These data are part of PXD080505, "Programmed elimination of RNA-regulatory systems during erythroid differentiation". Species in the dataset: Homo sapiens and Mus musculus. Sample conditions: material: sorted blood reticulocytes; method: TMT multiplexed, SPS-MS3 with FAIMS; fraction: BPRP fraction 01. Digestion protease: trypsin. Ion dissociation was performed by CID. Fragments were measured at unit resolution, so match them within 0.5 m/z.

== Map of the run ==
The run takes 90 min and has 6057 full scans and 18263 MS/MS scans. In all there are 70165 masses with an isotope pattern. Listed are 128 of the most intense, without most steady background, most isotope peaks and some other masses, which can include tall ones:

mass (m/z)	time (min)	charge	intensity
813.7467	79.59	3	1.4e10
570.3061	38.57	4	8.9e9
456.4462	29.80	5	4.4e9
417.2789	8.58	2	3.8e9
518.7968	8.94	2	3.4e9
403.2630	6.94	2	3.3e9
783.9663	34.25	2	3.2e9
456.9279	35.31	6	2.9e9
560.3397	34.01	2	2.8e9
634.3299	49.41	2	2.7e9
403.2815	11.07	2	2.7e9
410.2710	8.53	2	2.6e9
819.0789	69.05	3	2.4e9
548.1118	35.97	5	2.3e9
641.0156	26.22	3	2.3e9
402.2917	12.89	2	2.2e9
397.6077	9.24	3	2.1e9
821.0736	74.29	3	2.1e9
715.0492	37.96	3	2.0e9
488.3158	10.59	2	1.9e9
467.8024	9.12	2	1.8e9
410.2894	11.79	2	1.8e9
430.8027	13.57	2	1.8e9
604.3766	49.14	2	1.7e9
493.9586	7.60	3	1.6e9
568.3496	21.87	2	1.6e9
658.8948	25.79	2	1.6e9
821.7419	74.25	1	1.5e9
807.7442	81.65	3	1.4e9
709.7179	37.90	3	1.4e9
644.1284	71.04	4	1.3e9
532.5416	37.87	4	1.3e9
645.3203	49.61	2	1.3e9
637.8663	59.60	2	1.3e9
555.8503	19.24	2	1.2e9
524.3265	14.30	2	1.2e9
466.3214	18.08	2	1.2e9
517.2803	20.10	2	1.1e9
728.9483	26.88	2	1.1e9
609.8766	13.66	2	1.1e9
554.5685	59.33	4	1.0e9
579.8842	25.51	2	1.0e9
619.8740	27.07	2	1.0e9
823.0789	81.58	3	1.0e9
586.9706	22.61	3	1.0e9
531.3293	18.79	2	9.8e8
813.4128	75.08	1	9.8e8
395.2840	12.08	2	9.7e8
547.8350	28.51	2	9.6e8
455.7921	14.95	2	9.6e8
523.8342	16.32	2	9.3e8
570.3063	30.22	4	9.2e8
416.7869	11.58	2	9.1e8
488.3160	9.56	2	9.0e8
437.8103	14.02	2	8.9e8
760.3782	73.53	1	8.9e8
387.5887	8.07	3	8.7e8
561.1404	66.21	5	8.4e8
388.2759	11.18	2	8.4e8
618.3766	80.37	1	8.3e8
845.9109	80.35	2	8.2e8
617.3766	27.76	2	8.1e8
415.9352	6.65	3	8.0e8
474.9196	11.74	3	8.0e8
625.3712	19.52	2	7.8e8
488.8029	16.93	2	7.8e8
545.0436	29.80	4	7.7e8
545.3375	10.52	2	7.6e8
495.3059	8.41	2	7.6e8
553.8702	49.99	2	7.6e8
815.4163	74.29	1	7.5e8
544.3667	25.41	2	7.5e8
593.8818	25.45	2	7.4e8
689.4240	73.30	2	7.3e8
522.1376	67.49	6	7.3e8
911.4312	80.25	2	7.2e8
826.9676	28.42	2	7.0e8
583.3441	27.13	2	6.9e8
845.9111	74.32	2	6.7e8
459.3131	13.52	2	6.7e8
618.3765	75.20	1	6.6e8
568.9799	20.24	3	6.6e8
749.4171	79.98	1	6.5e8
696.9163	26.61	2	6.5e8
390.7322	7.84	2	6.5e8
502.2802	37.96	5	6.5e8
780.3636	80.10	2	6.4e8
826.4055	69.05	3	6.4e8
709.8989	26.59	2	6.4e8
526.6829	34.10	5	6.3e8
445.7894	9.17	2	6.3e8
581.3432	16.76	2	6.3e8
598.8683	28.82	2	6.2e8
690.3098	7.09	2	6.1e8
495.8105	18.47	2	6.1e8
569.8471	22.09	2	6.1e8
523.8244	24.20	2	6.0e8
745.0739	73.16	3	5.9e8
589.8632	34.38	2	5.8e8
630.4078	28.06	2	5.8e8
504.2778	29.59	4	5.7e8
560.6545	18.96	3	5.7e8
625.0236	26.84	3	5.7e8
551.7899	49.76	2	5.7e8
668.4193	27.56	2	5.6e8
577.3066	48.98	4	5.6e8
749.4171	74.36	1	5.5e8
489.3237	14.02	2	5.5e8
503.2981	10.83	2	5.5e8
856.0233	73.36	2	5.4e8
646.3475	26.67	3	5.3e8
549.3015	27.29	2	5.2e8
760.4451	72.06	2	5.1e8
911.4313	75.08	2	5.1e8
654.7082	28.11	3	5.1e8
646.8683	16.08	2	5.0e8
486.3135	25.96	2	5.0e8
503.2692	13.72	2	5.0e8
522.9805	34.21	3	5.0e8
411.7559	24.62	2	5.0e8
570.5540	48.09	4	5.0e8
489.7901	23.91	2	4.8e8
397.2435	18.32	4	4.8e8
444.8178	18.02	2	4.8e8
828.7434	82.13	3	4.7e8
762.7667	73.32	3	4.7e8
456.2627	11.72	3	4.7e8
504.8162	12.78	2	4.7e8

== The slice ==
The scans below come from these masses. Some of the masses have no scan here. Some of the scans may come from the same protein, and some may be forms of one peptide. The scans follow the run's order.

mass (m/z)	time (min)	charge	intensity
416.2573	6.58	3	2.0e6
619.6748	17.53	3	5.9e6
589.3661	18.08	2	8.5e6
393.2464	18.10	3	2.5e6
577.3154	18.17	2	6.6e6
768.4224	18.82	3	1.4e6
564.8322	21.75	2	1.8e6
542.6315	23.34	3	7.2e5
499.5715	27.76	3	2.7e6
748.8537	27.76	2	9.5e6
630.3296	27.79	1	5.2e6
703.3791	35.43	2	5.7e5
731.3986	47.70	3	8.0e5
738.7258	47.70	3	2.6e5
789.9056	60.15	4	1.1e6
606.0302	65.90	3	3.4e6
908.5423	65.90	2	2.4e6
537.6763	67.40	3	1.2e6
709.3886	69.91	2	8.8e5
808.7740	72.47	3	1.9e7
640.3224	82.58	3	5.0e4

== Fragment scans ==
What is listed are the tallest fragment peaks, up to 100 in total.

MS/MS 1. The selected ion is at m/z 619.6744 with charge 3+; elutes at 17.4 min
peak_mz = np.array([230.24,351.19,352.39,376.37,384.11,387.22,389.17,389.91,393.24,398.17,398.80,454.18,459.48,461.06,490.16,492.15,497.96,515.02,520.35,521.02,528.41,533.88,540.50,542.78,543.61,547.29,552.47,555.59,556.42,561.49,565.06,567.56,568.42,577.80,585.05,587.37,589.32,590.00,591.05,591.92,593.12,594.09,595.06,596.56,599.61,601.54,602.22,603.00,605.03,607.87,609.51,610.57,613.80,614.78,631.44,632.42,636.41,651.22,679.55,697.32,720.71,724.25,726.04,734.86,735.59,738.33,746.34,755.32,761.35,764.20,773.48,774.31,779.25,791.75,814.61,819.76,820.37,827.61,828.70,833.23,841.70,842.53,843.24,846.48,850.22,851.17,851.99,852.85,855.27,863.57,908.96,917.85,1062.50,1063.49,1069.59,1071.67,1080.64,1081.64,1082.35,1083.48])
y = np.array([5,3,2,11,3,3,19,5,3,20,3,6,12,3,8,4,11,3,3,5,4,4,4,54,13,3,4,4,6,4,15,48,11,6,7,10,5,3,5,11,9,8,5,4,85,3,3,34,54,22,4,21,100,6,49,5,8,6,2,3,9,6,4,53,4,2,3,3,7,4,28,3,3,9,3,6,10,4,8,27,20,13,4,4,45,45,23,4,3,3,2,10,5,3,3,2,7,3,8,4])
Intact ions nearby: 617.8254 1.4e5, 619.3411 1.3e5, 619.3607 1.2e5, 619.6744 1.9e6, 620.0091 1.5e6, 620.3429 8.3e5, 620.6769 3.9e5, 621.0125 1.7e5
Peptide call: no reliable match

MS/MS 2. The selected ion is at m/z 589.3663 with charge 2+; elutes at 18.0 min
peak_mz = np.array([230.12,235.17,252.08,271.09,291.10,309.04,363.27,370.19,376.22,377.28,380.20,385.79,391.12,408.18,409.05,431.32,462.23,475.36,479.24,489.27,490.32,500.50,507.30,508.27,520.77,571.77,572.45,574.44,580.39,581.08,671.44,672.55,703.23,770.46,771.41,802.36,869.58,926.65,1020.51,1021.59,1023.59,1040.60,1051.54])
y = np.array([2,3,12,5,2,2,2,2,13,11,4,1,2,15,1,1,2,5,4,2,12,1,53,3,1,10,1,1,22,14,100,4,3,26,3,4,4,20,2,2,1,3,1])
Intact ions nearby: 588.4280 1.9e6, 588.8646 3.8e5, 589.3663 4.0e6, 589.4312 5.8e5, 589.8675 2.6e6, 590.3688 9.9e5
Peptide call: HNGVVPVVK[TMT6plex]
ID confidence: 0.99
Other possibilities: nothing close
What each peak is: b2-NH3 (235.17); b2 (252.08); b3-H2O (291.10); y1 (376.22); a4 (380.20); b4-NH3 (391.12); b4 (408.18); b4 iso1 (409.05); y2 (475.36); a5 (479.24); b5-H2O (489.27); b5-NH3 (490.32); b5 (507.30); b5 iso1 (508.27); y3 (574.44); prec-H2O++ (580.39); y4 (671.44); y4 iso1 (672.55); b7 (703.23); y5 (770.46); y5 iso1 (771.41); b8 (802.36); y6 (869.58); y7 (926.65); y8 (1040.60)

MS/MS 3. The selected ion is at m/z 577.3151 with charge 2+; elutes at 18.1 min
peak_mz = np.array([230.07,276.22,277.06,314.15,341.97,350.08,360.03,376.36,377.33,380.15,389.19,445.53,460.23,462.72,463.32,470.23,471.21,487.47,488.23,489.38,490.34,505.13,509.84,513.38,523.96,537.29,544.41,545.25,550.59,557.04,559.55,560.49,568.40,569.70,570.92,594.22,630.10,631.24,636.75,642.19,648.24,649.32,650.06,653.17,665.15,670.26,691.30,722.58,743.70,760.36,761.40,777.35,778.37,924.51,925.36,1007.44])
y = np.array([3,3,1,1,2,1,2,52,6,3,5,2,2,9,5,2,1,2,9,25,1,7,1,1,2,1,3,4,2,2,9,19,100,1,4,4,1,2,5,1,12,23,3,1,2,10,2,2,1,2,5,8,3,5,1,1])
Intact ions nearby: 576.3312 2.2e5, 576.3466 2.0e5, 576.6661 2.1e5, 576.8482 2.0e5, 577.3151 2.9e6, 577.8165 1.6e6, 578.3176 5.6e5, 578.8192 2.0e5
Peptide call: QTFQC[Carbamidomethyl]LK[TMT6plex]
ID confidence: 0.99
Other possibilities: nothing close
What each peak is: b2 (230.07); y1 (376.36); y4++ (389.19); y5++ (462.72); b4-NH3 (488.23); y2 (489.38); y2 iso1 (490.34); b4 (505.13); prec-H2O++ (568.40); b5-NH3 (648.24); y3 (649.32); b6-NH3 (761.40); y4 (777.35); y5 (924.51); y5 iso1 (925.36)

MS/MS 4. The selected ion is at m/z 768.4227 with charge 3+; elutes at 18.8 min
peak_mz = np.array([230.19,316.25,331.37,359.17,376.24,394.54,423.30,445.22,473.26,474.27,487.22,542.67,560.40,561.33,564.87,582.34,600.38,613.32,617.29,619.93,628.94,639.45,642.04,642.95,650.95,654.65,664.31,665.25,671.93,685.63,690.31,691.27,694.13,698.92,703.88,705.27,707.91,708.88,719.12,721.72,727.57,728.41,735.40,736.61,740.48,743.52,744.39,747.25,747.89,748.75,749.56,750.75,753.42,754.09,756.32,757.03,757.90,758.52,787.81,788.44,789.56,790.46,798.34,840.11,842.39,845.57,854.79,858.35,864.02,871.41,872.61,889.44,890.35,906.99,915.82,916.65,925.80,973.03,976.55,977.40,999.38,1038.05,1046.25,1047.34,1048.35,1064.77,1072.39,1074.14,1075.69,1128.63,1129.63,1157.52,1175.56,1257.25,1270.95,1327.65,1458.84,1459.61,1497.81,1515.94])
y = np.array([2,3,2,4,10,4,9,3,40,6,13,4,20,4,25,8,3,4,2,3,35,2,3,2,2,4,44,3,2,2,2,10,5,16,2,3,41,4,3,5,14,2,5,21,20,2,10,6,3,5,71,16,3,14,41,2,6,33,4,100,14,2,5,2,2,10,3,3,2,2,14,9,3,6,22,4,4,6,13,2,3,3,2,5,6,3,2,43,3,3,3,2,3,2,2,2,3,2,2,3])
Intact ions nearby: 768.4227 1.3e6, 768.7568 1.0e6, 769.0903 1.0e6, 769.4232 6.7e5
Peptide call: [TMT6plex]-EK[TMT6plex]EPGEQASTPMSPK[TMT6plex]
ID confidence: 0.99
Other possibilities: nothing close
What each peak is: b1 (359.17); y1 (376.24); b3++ (423.30); y6++ (445.22); y2 (473.26); y2 iso1 (474.27); y3 (560.40); y3 iso1 (561.33); b6++ (564.87); b7++ (628.94); b8++ (664.31); y4 (691.27); b9-H2O++ (698.92); b9++ (707.91); b10-H2O++ (749.56); b10++ (758.52); y5 (788.44); y5 iso1 (789.56); b3 (845.57); b12++ (872.61); y6 (889.44); y6 iso1 (890.35); b13++ (915.82); y14++ (973.03); y7 (976.55); y7 iso1 (977.40); b6 (1128.63); y9 (1175.56); b8 (1327.65); y12 (1458.84); b10 (1515.94)

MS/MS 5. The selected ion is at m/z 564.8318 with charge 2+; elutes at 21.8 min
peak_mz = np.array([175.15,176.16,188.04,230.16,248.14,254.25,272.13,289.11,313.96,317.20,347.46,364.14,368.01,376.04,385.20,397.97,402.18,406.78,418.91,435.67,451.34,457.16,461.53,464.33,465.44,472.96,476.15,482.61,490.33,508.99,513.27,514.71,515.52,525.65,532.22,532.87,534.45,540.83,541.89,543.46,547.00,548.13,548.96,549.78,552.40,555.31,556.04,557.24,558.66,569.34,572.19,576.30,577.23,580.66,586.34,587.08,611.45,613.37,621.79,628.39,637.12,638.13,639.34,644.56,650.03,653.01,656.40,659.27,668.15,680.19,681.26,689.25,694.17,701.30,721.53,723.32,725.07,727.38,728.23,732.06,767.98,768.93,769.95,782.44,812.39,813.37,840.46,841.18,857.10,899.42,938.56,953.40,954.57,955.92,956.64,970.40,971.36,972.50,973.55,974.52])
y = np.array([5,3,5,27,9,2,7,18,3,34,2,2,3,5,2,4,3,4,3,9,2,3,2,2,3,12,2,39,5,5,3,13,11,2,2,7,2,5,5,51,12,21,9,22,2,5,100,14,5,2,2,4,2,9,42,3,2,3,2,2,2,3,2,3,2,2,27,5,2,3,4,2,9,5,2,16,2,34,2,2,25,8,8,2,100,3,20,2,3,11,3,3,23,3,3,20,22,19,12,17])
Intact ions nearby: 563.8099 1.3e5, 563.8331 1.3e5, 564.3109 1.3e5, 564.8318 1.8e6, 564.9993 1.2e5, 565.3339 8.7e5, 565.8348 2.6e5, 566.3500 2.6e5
Peptide call: [TMT6plex]-SPEIALNR
ID confidence: 0.98
Other possibilities: nothing close
What each peak is: y1 (175.15); y2-NH3 (272.13); y2 (289.11); b1 (317.20); y3-NH3 (385.20); y3 (402.18); b3 (543.46); prec-H2O++ (556.04); y5-NH3 (569.34); y5 (586.34); a4 (628.39); b4 (656.40); b5 (727.38); b5 iso1 (728.23); y7 (812.39); y7 iso1 (813.37); b6 (840.46); b7 (954.57)

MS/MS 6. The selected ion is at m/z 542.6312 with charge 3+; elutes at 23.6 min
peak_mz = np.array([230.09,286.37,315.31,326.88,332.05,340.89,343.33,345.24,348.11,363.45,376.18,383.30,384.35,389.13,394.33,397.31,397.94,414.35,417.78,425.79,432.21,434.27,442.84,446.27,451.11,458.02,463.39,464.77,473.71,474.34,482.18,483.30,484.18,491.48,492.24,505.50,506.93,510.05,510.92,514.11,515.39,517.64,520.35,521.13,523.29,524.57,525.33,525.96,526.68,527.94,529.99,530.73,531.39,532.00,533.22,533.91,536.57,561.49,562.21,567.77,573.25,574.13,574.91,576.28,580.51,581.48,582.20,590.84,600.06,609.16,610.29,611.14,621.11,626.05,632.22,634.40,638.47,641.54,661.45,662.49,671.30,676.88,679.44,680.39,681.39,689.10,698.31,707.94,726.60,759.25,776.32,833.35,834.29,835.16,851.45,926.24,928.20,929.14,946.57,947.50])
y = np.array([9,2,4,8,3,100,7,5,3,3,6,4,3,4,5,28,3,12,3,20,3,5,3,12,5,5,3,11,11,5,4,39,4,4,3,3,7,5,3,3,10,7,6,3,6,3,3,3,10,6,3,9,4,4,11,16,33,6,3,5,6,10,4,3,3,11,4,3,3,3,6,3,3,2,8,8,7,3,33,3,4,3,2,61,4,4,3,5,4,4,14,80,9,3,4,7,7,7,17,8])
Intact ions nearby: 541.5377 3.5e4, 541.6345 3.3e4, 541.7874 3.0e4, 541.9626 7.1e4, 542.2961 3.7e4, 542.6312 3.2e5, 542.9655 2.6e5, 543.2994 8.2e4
Peptide call: [TMT6plex]-IAEHLGDSQTLGR
ID confidence: 0.99
Other possibilities: nothing close
What each peak is: b4++ (340.89); b1 (343.33); y3 (345.24); b2 (414.35); b6++ (425.79); y4 (446.27); y9-H2O++ (464.77); y9++ (473.71); b7++ (483.30); a3 (515.39); b8++ (526.68); prec-H2O+++ (536.57); y5 (574.13); y6 (661.45); y6 iso1 (662.49); b4 (680.39); b4 iso1 (681.39); y7 (776.32); y8 (833.35); y8 iso1 (834.29); y9 (946.57)

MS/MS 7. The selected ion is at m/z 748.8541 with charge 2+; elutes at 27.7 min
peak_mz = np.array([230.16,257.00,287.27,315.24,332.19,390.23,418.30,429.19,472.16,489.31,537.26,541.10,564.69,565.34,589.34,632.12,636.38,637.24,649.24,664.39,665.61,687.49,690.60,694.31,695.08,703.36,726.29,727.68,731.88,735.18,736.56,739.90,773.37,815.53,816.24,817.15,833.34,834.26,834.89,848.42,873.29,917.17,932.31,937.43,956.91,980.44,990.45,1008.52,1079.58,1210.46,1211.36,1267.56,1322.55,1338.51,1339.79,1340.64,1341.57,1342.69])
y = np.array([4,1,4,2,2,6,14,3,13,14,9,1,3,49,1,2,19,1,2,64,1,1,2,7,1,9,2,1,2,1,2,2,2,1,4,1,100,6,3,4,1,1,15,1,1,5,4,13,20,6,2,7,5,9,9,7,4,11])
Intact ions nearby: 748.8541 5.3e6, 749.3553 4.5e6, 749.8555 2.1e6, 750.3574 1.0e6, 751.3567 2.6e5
Peptide call: [TMT6plex]-GMFVPSC[Carbamidomethyl]PGC[Carbamidomethyl]R
ID confidence: 0.99
Other possibilities: nothing close
What each peak is: b1 (287.27); a2 (390.23); b2 (418.30); y4-NH3 (472.16); y4 (489.31); a3 (537.26); b3 (565.34); a4 (636.38); b4 (664.39); y7-NH3 (816.24); y7-NH3 iso1 (817.15); y7 (833.34); y7 iso1 (834.26); b6 (848.42); y8 (932.31); a7 (980.44); b7-H2O (990.45); b7 (1008.52); y9 (1079.58); y10 (1210.46); y10 iso1 (1211.36); b10 (1322.55)

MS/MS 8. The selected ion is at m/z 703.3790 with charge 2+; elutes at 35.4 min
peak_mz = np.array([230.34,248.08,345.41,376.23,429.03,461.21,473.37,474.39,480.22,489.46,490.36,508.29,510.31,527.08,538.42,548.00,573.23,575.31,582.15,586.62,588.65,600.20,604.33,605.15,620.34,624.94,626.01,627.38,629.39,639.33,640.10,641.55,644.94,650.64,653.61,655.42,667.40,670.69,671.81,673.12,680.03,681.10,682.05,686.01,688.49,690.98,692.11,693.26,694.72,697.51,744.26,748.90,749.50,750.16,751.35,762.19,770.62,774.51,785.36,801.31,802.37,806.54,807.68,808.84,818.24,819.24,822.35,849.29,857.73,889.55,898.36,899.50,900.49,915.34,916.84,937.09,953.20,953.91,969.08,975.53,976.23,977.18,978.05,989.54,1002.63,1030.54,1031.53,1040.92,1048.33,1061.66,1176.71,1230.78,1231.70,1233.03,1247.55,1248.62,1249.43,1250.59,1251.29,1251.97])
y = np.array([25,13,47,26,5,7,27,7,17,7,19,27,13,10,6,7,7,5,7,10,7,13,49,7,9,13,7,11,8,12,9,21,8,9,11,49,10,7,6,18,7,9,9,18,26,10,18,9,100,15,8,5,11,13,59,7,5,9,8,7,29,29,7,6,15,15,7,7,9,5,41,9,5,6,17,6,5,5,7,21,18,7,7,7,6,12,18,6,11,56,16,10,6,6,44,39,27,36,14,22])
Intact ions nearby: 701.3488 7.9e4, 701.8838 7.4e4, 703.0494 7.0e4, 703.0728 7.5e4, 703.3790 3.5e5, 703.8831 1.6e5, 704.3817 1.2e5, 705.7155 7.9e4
Peptide call: [TMT6plex]-DYFFNNK[TMT6plex]
ID confidence: 0.99
Other possibilities: nothing close
What each peak is: b1 (345.41); y1 (376.23); y2-NH3 (473.37); y2-NH3 iso1 (474.39); a2 (480.22); y2 (490.36); b2 (508.29); y3 (604.33); y3 iso1 (605.15); a3 (627.38); b3 (655.42); prec-H2O++ (694.72); y4 (751.35); b4 (802.37); y5 (898.36); y5 iso1 (899.50); b6 (1030.54); y6 (1061.66)

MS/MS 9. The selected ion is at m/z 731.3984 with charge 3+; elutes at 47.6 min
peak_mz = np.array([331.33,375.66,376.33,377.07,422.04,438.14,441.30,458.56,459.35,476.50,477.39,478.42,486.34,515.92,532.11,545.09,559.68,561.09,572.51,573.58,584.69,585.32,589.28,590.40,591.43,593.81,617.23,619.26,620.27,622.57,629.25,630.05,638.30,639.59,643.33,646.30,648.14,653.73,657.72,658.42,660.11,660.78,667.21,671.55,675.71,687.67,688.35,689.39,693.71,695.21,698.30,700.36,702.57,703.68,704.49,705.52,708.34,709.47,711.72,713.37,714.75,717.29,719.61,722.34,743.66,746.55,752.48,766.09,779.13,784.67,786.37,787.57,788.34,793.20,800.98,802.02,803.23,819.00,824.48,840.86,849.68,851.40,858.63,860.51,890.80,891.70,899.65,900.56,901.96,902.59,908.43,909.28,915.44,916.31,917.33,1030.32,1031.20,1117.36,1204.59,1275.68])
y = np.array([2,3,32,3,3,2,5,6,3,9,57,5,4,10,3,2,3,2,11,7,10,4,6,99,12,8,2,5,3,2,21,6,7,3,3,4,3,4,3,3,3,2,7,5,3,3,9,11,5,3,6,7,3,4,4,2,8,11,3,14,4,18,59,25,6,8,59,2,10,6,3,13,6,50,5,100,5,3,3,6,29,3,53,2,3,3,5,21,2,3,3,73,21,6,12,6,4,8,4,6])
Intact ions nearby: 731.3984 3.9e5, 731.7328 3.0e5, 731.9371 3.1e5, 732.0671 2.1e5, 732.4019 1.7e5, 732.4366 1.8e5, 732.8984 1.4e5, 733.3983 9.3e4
Peptide call: [TMT6plex]-LSEENIDSSAGNGVLTK[TMT6plex]
ID confidence: 0.99
Other possibilities: nothing close
What each peak is: y1 (376.33); y2 (477.39); y2 iso1 (478.42); b7++ (515.92); y3 (590.40); y3 iso1 (591.43); b9-H2O++ (593.81); b10-H2O++ (629.25); b4 (688.35); y4 (689.39); y5 (746.55); b13++ (752.48); b14-H2O++ (793.20); b14++ (802.02); b15-H2O++ (849.68); b15++ (858.63); y6 (860.51); b16++ (909.28); b6 (915.44); b6 iso1 (916.31); y7 (917.33); b8 (1117.36); b9 (1204.59); b10 (1275.68)

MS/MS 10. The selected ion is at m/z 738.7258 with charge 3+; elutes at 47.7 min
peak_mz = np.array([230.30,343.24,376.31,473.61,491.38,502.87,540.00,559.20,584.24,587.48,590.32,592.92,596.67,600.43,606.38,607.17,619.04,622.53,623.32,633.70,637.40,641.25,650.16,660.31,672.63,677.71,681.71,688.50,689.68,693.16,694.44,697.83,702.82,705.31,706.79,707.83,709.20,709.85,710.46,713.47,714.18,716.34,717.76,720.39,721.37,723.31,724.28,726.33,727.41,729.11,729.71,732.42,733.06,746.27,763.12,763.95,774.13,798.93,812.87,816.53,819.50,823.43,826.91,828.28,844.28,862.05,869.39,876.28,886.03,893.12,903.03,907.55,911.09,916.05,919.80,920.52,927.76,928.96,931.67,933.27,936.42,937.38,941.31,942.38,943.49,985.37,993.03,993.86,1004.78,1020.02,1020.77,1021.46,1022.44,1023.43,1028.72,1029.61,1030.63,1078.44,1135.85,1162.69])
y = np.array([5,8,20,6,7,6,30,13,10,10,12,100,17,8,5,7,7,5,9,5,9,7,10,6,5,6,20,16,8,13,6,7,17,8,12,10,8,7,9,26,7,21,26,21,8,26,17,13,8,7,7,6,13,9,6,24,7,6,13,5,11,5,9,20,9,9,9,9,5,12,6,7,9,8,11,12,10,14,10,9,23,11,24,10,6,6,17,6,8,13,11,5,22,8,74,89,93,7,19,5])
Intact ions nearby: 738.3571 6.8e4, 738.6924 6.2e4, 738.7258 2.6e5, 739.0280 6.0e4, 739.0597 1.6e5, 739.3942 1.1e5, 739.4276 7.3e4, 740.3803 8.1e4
Peptide call: [TMT6plex]-LSEENIDSSAGNGVLTK[TMT6plex], carrying a sodium ion in place of a proton (+21.982 Da) at an undetermined site
ID confidence: 0.40
Other possibilities: none of these, probability 0.60
What each peak is: b1 (343.24); y1 (376.31); b3 (559.20); y3 (590.32); b4 (688.50); b4 iso1 (689.68); y12++ (706.79); prec-H2O+++ (733.06); b14++ (812.87); y14++ (828.28); b15++ (869.39); y15++ (893.12); b16-H2O++ (911.09); y16++ (936.42); y10 (1162.69)

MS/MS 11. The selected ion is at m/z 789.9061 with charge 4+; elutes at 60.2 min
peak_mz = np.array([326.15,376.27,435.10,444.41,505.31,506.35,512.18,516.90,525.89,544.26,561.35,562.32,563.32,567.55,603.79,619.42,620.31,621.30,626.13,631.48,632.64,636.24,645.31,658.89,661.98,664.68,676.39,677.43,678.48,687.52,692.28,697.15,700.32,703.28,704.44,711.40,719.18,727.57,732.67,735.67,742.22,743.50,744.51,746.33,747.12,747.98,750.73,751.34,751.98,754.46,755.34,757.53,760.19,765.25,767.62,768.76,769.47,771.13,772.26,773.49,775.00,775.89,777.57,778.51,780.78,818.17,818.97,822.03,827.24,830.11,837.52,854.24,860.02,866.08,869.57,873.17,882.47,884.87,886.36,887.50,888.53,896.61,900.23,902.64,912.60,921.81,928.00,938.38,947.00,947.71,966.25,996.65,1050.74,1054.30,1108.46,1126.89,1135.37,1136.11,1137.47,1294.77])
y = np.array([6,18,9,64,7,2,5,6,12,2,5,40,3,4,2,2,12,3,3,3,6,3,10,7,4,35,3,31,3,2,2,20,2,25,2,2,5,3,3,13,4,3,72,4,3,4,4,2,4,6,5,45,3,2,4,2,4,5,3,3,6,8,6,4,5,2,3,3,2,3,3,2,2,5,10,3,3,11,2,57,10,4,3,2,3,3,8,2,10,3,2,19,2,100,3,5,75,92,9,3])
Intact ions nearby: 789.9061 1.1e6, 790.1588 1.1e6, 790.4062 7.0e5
Peptide call: [TMT6plex]-FNIDGNNERPTPPPNVDYPLDGEK[TMT6plex]
ID confidence: 0.99
Other possibilities: nothing close
What each peak is: y1 (376.27); y6++ (444.41); y2 (505.31); y2 iso1 (506.35); y7++ (525.89); y3 (562.32); y3 iso1 (563.32); b9++ (645.31); y4 (677.43); y4 iso1 (678.48); b11++ (744.51); y6-H2O (869.57); y6 (887.50); y6 iso1 (888.53); b15++ (947.00); b16++ (996.65); b17++ (1054.30); b18++ (1135.37)

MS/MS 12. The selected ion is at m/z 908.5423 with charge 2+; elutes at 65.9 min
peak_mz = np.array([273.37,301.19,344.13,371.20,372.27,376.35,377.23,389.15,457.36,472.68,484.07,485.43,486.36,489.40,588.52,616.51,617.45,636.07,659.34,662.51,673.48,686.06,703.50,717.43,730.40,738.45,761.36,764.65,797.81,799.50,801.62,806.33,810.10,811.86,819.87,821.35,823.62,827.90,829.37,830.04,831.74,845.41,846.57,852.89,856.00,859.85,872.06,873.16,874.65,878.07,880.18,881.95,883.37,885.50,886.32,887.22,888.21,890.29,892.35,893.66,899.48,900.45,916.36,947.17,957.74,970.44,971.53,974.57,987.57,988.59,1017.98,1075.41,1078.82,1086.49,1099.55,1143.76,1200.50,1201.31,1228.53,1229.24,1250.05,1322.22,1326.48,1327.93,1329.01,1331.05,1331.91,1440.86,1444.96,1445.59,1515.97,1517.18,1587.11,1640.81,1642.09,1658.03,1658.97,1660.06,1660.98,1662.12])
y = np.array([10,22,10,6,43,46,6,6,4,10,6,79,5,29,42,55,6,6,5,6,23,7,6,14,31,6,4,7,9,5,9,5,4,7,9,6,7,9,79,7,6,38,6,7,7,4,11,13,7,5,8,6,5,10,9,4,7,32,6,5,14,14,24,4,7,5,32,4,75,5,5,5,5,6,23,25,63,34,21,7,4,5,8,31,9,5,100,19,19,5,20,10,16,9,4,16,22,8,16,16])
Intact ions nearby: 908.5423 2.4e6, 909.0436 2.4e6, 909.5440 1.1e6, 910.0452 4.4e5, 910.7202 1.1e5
Peptide call: [TMT6plex]-AAIMGGVAAQEVLK[TMT6plex]
ID confidence: 0.99
Other possibilities: nothing close
What each peak is: a1 (273.37); b1 (301.19); a2 (344.13); b2 (372.27); y1 (376.35); y1 iso1 (377.23); a3 (457.36); b3 (485.43); b3 iso1 (486.36); y2 (489.40); y3 (588.52); b4 (616.51); b4 iso1 (617.45); b5 (673.48); y4 (717.43); b6 (730.40); b7 (829.37); y5 (845.41); y5 iso1 (846.57); b8 (900.45); y6 (916.36); b9 (971.53); y7 (987.57); y7 iso1 (988.59); b10 (1099.55); y9 (1143.76); y10 (1200.50); y10 iso1 (1201.31); b11 (1228.53); b12 (1327.93); b12 iso1 (1329.01); y11 (1331.91); b13 (1440.86); y12 (1444.96); y13 (1515.97)

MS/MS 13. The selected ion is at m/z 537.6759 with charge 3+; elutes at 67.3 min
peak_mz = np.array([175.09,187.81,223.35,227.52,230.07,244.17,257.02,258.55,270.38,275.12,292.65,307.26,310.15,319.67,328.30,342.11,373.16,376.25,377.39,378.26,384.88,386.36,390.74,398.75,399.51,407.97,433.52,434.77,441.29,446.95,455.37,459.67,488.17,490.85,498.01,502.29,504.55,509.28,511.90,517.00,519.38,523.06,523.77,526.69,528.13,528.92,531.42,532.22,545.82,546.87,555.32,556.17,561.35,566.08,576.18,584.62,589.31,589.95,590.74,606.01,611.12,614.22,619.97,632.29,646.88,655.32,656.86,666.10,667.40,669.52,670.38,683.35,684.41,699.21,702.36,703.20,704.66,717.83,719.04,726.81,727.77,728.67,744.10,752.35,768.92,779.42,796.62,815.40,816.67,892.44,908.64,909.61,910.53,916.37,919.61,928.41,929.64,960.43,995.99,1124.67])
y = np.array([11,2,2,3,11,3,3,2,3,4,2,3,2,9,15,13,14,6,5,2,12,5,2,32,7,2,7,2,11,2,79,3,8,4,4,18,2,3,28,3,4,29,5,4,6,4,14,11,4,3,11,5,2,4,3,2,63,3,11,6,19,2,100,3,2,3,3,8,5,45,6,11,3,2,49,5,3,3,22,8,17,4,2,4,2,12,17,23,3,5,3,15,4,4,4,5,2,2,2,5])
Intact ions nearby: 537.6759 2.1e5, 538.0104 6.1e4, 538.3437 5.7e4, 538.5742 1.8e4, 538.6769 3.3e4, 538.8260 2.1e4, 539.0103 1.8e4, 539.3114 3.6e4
Peptide call: [TMT6plex]-RTPVILISEVVR
ID confidence: 0.99
Other possibilities: nothing close
What each peak is: y1 (175.09); b4++ (342.11); y3 (373.16); b1 (386.36); b5++ (398.75); b6++ (455.37); y4 (502.29); b7++ (511.90); b8++ (555.32); y5 (589.31); b9-H2O++ (611.12); b9++ (619.97); b10++ (669.52); b4 (683.35); y6 (702.36); y6 iso1 (703.20); b11++ (719.04); b5-NH3 (779.42); b5 (796.62); y7 (815.40); b6 (909.61); y10 (1124.67)

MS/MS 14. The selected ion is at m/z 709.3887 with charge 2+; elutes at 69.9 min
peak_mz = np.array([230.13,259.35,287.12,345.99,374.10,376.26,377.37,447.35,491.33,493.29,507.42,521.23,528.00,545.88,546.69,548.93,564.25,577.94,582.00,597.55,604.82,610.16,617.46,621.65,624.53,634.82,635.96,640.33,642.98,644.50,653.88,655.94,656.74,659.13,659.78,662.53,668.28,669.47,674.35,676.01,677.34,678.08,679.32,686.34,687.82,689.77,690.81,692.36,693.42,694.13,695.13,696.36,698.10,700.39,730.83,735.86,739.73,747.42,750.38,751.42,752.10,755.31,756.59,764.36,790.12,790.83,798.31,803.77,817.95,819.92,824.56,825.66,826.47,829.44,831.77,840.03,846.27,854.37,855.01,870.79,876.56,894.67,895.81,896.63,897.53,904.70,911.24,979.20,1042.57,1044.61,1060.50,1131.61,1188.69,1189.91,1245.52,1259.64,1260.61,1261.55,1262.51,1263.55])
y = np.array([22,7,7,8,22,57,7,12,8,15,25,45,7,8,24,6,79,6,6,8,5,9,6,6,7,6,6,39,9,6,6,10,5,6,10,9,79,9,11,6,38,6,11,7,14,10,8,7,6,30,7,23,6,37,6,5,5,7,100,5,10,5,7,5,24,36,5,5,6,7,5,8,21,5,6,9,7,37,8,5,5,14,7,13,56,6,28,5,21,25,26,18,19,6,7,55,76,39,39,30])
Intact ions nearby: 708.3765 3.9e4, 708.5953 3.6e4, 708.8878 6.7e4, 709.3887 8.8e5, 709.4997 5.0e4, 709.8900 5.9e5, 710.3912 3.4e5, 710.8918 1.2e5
Peptide call: [TMT6plex]-GSFFWGMK[TMT6plex]
ID confidence: 0.99
Other possibilities: nothing close
What each peak is: b1 (287.12); b2 (374.10); y1 (376.26); y1 iso1 (377.37); a3 (493.29); b3 (521.23); y3 (564.25); b4 (668.28); b4 iso1 (669.47); prec-H2O++ (700.39); y4 (750.38); y4 iso1 (751.42); b5 (854.37); y5 (897.53); b7 (1042.57); y6 (1044.61); y7 (1131.61)

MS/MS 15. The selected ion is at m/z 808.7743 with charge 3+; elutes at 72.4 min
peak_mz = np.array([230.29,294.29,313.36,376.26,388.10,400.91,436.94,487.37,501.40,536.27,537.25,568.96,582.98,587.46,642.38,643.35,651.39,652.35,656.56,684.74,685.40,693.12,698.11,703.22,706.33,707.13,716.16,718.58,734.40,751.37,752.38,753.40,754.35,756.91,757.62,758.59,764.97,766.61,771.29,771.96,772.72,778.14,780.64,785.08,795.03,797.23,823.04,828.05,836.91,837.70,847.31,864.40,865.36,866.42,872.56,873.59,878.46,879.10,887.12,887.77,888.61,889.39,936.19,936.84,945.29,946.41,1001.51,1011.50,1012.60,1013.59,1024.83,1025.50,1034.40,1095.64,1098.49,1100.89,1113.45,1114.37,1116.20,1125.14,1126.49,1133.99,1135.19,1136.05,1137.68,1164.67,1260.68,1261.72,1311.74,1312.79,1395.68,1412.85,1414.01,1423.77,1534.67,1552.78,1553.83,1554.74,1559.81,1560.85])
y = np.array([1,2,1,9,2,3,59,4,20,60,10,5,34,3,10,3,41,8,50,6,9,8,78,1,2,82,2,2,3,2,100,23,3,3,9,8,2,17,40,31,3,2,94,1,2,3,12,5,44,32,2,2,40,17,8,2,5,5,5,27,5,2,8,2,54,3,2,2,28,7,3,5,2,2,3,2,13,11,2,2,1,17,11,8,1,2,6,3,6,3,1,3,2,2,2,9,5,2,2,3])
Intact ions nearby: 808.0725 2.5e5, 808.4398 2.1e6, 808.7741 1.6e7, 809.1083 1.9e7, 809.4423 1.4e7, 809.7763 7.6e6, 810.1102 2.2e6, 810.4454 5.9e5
Peptide call: [TMT6plex]-K[TMT6plex]IGDEYFTFITDC[Carbamidomethyl]K[TMT6plex]
ID confidence: 0.99
Other possibilities: nothing close
What each peak is: y1 (376.26); b4++ (436.94); b5++ (501.40); y2 (536.27); y2 iso1 (537.25); b6++ (582.98); b1 (587.46); y3 (651.39); y3 iso1 (652.35); b7++ (656.56); b8-H2O++ (698.11); b8++ (707.13); y4-H2O (734.40); y4 (752.38); y4 iso1 (753.40); b3 (757.62); b9++ (780.64); b10-H2O++ (828.05); b10++ (836.91); y5 (865.36); y5 iso1 (866.42); b4 (872.56); b4 iso1 (873.59); b11++ (887.77); b12++ (945.29); b5 (1001.51); y6 (1012.60); y6 iso1 (1013.59); y7 (1113.45); y7 iso1 (1114.37); b6 (1164.67); y8 (1260.68); y8 iso1 (1261.72); b7 (1311.74); b7 iso1 (1312.79); b8 (1412.85); b8 iso1 (1414.01); y9 (1423.77); y10 (1552.78); y10 iso1 (1553.83); b9 (1559.81)

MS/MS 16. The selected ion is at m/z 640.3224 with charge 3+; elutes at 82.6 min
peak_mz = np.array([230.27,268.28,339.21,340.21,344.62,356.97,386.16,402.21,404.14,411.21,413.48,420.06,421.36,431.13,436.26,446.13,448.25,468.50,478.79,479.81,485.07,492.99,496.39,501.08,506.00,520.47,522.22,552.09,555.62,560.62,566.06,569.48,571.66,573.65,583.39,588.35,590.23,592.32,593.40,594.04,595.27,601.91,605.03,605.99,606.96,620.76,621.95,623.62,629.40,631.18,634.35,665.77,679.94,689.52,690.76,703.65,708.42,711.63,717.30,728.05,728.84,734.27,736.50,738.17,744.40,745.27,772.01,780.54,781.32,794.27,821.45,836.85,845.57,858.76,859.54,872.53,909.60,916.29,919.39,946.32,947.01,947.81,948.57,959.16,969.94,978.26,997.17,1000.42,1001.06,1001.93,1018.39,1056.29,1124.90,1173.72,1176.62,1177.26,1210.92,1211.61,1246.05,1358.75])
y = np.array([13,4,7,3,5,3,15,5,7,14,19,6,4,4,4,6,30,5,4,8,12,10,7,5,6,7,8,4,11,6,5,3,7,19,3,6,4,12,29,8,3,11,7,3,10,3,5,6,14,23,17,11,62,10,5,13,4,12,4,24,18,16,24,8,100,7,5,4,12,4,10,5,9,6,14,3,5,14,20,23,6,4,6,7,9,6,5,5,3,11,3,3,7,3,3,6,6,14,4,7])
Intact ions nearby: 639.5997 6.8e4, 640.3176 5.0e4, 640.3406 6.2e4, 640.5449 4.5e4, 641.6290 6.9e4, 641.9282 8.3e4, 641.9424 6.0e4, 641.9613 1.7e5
Peptide call: no peptide assigned

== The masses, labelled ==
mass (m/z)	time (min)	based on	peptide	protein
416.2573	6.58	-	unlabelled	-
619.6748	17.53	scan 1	unlabelled	-
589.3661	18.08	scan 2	HNGVVPVVK[TMT6plex]	Lars1
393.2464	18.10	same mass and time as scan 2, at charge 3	HNGVVPVVK[TMT6plex]	Lars1
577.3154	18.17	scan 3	QTFQC[Carbamidomethyl]LK[TMT6plex]	Lars1
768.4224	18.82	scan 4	[TMT6plex]-EK[TMT6plex]EPGEQASTPMSPK[TMT6plex]	Htt
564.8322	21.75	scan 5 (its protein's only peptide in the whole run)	[TMT6plex]-SPEIALNR	Babam2 (rests on one peptide)
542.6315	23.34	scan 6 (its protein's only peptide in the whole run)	[TMT6plex]-IAEHLGDSQTLGR	Pikfyve (rests on one peptide)
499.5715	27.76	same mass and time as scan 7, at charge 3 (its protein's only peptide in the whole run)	[TMT6plex]-GMFVPSC[Carbamidomethyl]PGC[Carbamidomethyl]R	Slc11a2 (rests on one peptide)
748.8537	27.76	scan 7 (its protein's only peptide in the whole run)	[TMT6plex]-GMFVPSC[Carbamidomethyl]PGC[Carbamidomethyl]R	Slc11a2 (rests on one peptide)
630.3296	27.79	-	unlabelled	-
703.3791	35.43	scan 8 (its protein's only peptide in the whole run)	[TMT6plex]-DYFFNNK[TMT6plex]	Tubgcp6 (rests on one peptide)
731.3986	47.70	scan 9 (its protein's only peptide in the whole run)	[TMT6plex]-LSEENIDSSAGNGVLTK[TMT6plex]	Relch (rests on one peptide)
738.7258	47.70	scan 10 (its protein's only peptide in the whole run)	[TMT6plex]-LSEENIDSSAGNGVLTK[TMT6plex] plus a sodium ion in place of a proton (+21.982 Da), site not determined (only a guess)	Relch, if the peptide is right (rests on one peptide)
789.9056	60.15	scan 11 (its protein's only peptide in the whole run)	[TMT6plex]-FNIDGNNERPTPPPNVDYPLDGEK[TMT6plex]	Actr10 (rests on one peptide)
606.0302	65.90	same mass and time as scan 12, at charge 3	[TMT6plex]-AAIMGGVAAQEVLK[TMT6plex]	Uba7
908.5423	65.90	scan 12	[TMT6plex]-AAIMGGVAAQEVLK[TMT6plex]	Uba7
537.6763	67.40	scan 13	[TMT6plex]-RTPVILISEVVR	Htt
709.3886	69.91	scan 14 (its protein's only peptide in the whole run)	[TMT6plex]-GSFFWGMK[TMT6plex]	Ces2g (rests on one peptide)
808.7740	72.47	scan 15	[TMT6plex]-K[TMT6plex]IGDEYFTFITDC[Carbamidomethyl]K[TMT6plex]	Cct3
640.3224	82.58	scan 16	unlabelled	-

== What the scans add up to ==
- Scans 2 and 3: 2 peptides of Leucine--tRNA ligase, cytoplasmic (Lars1, Q8BMJ2). These scans cover residues 344-352 and 544-550 of its 1178 residues.
- Scans 4 and 13: 2 peptides of Huntingtin (Htt, P42859). These scans cover residues 1167-1181 and 2668-2679 of its 3119 residues.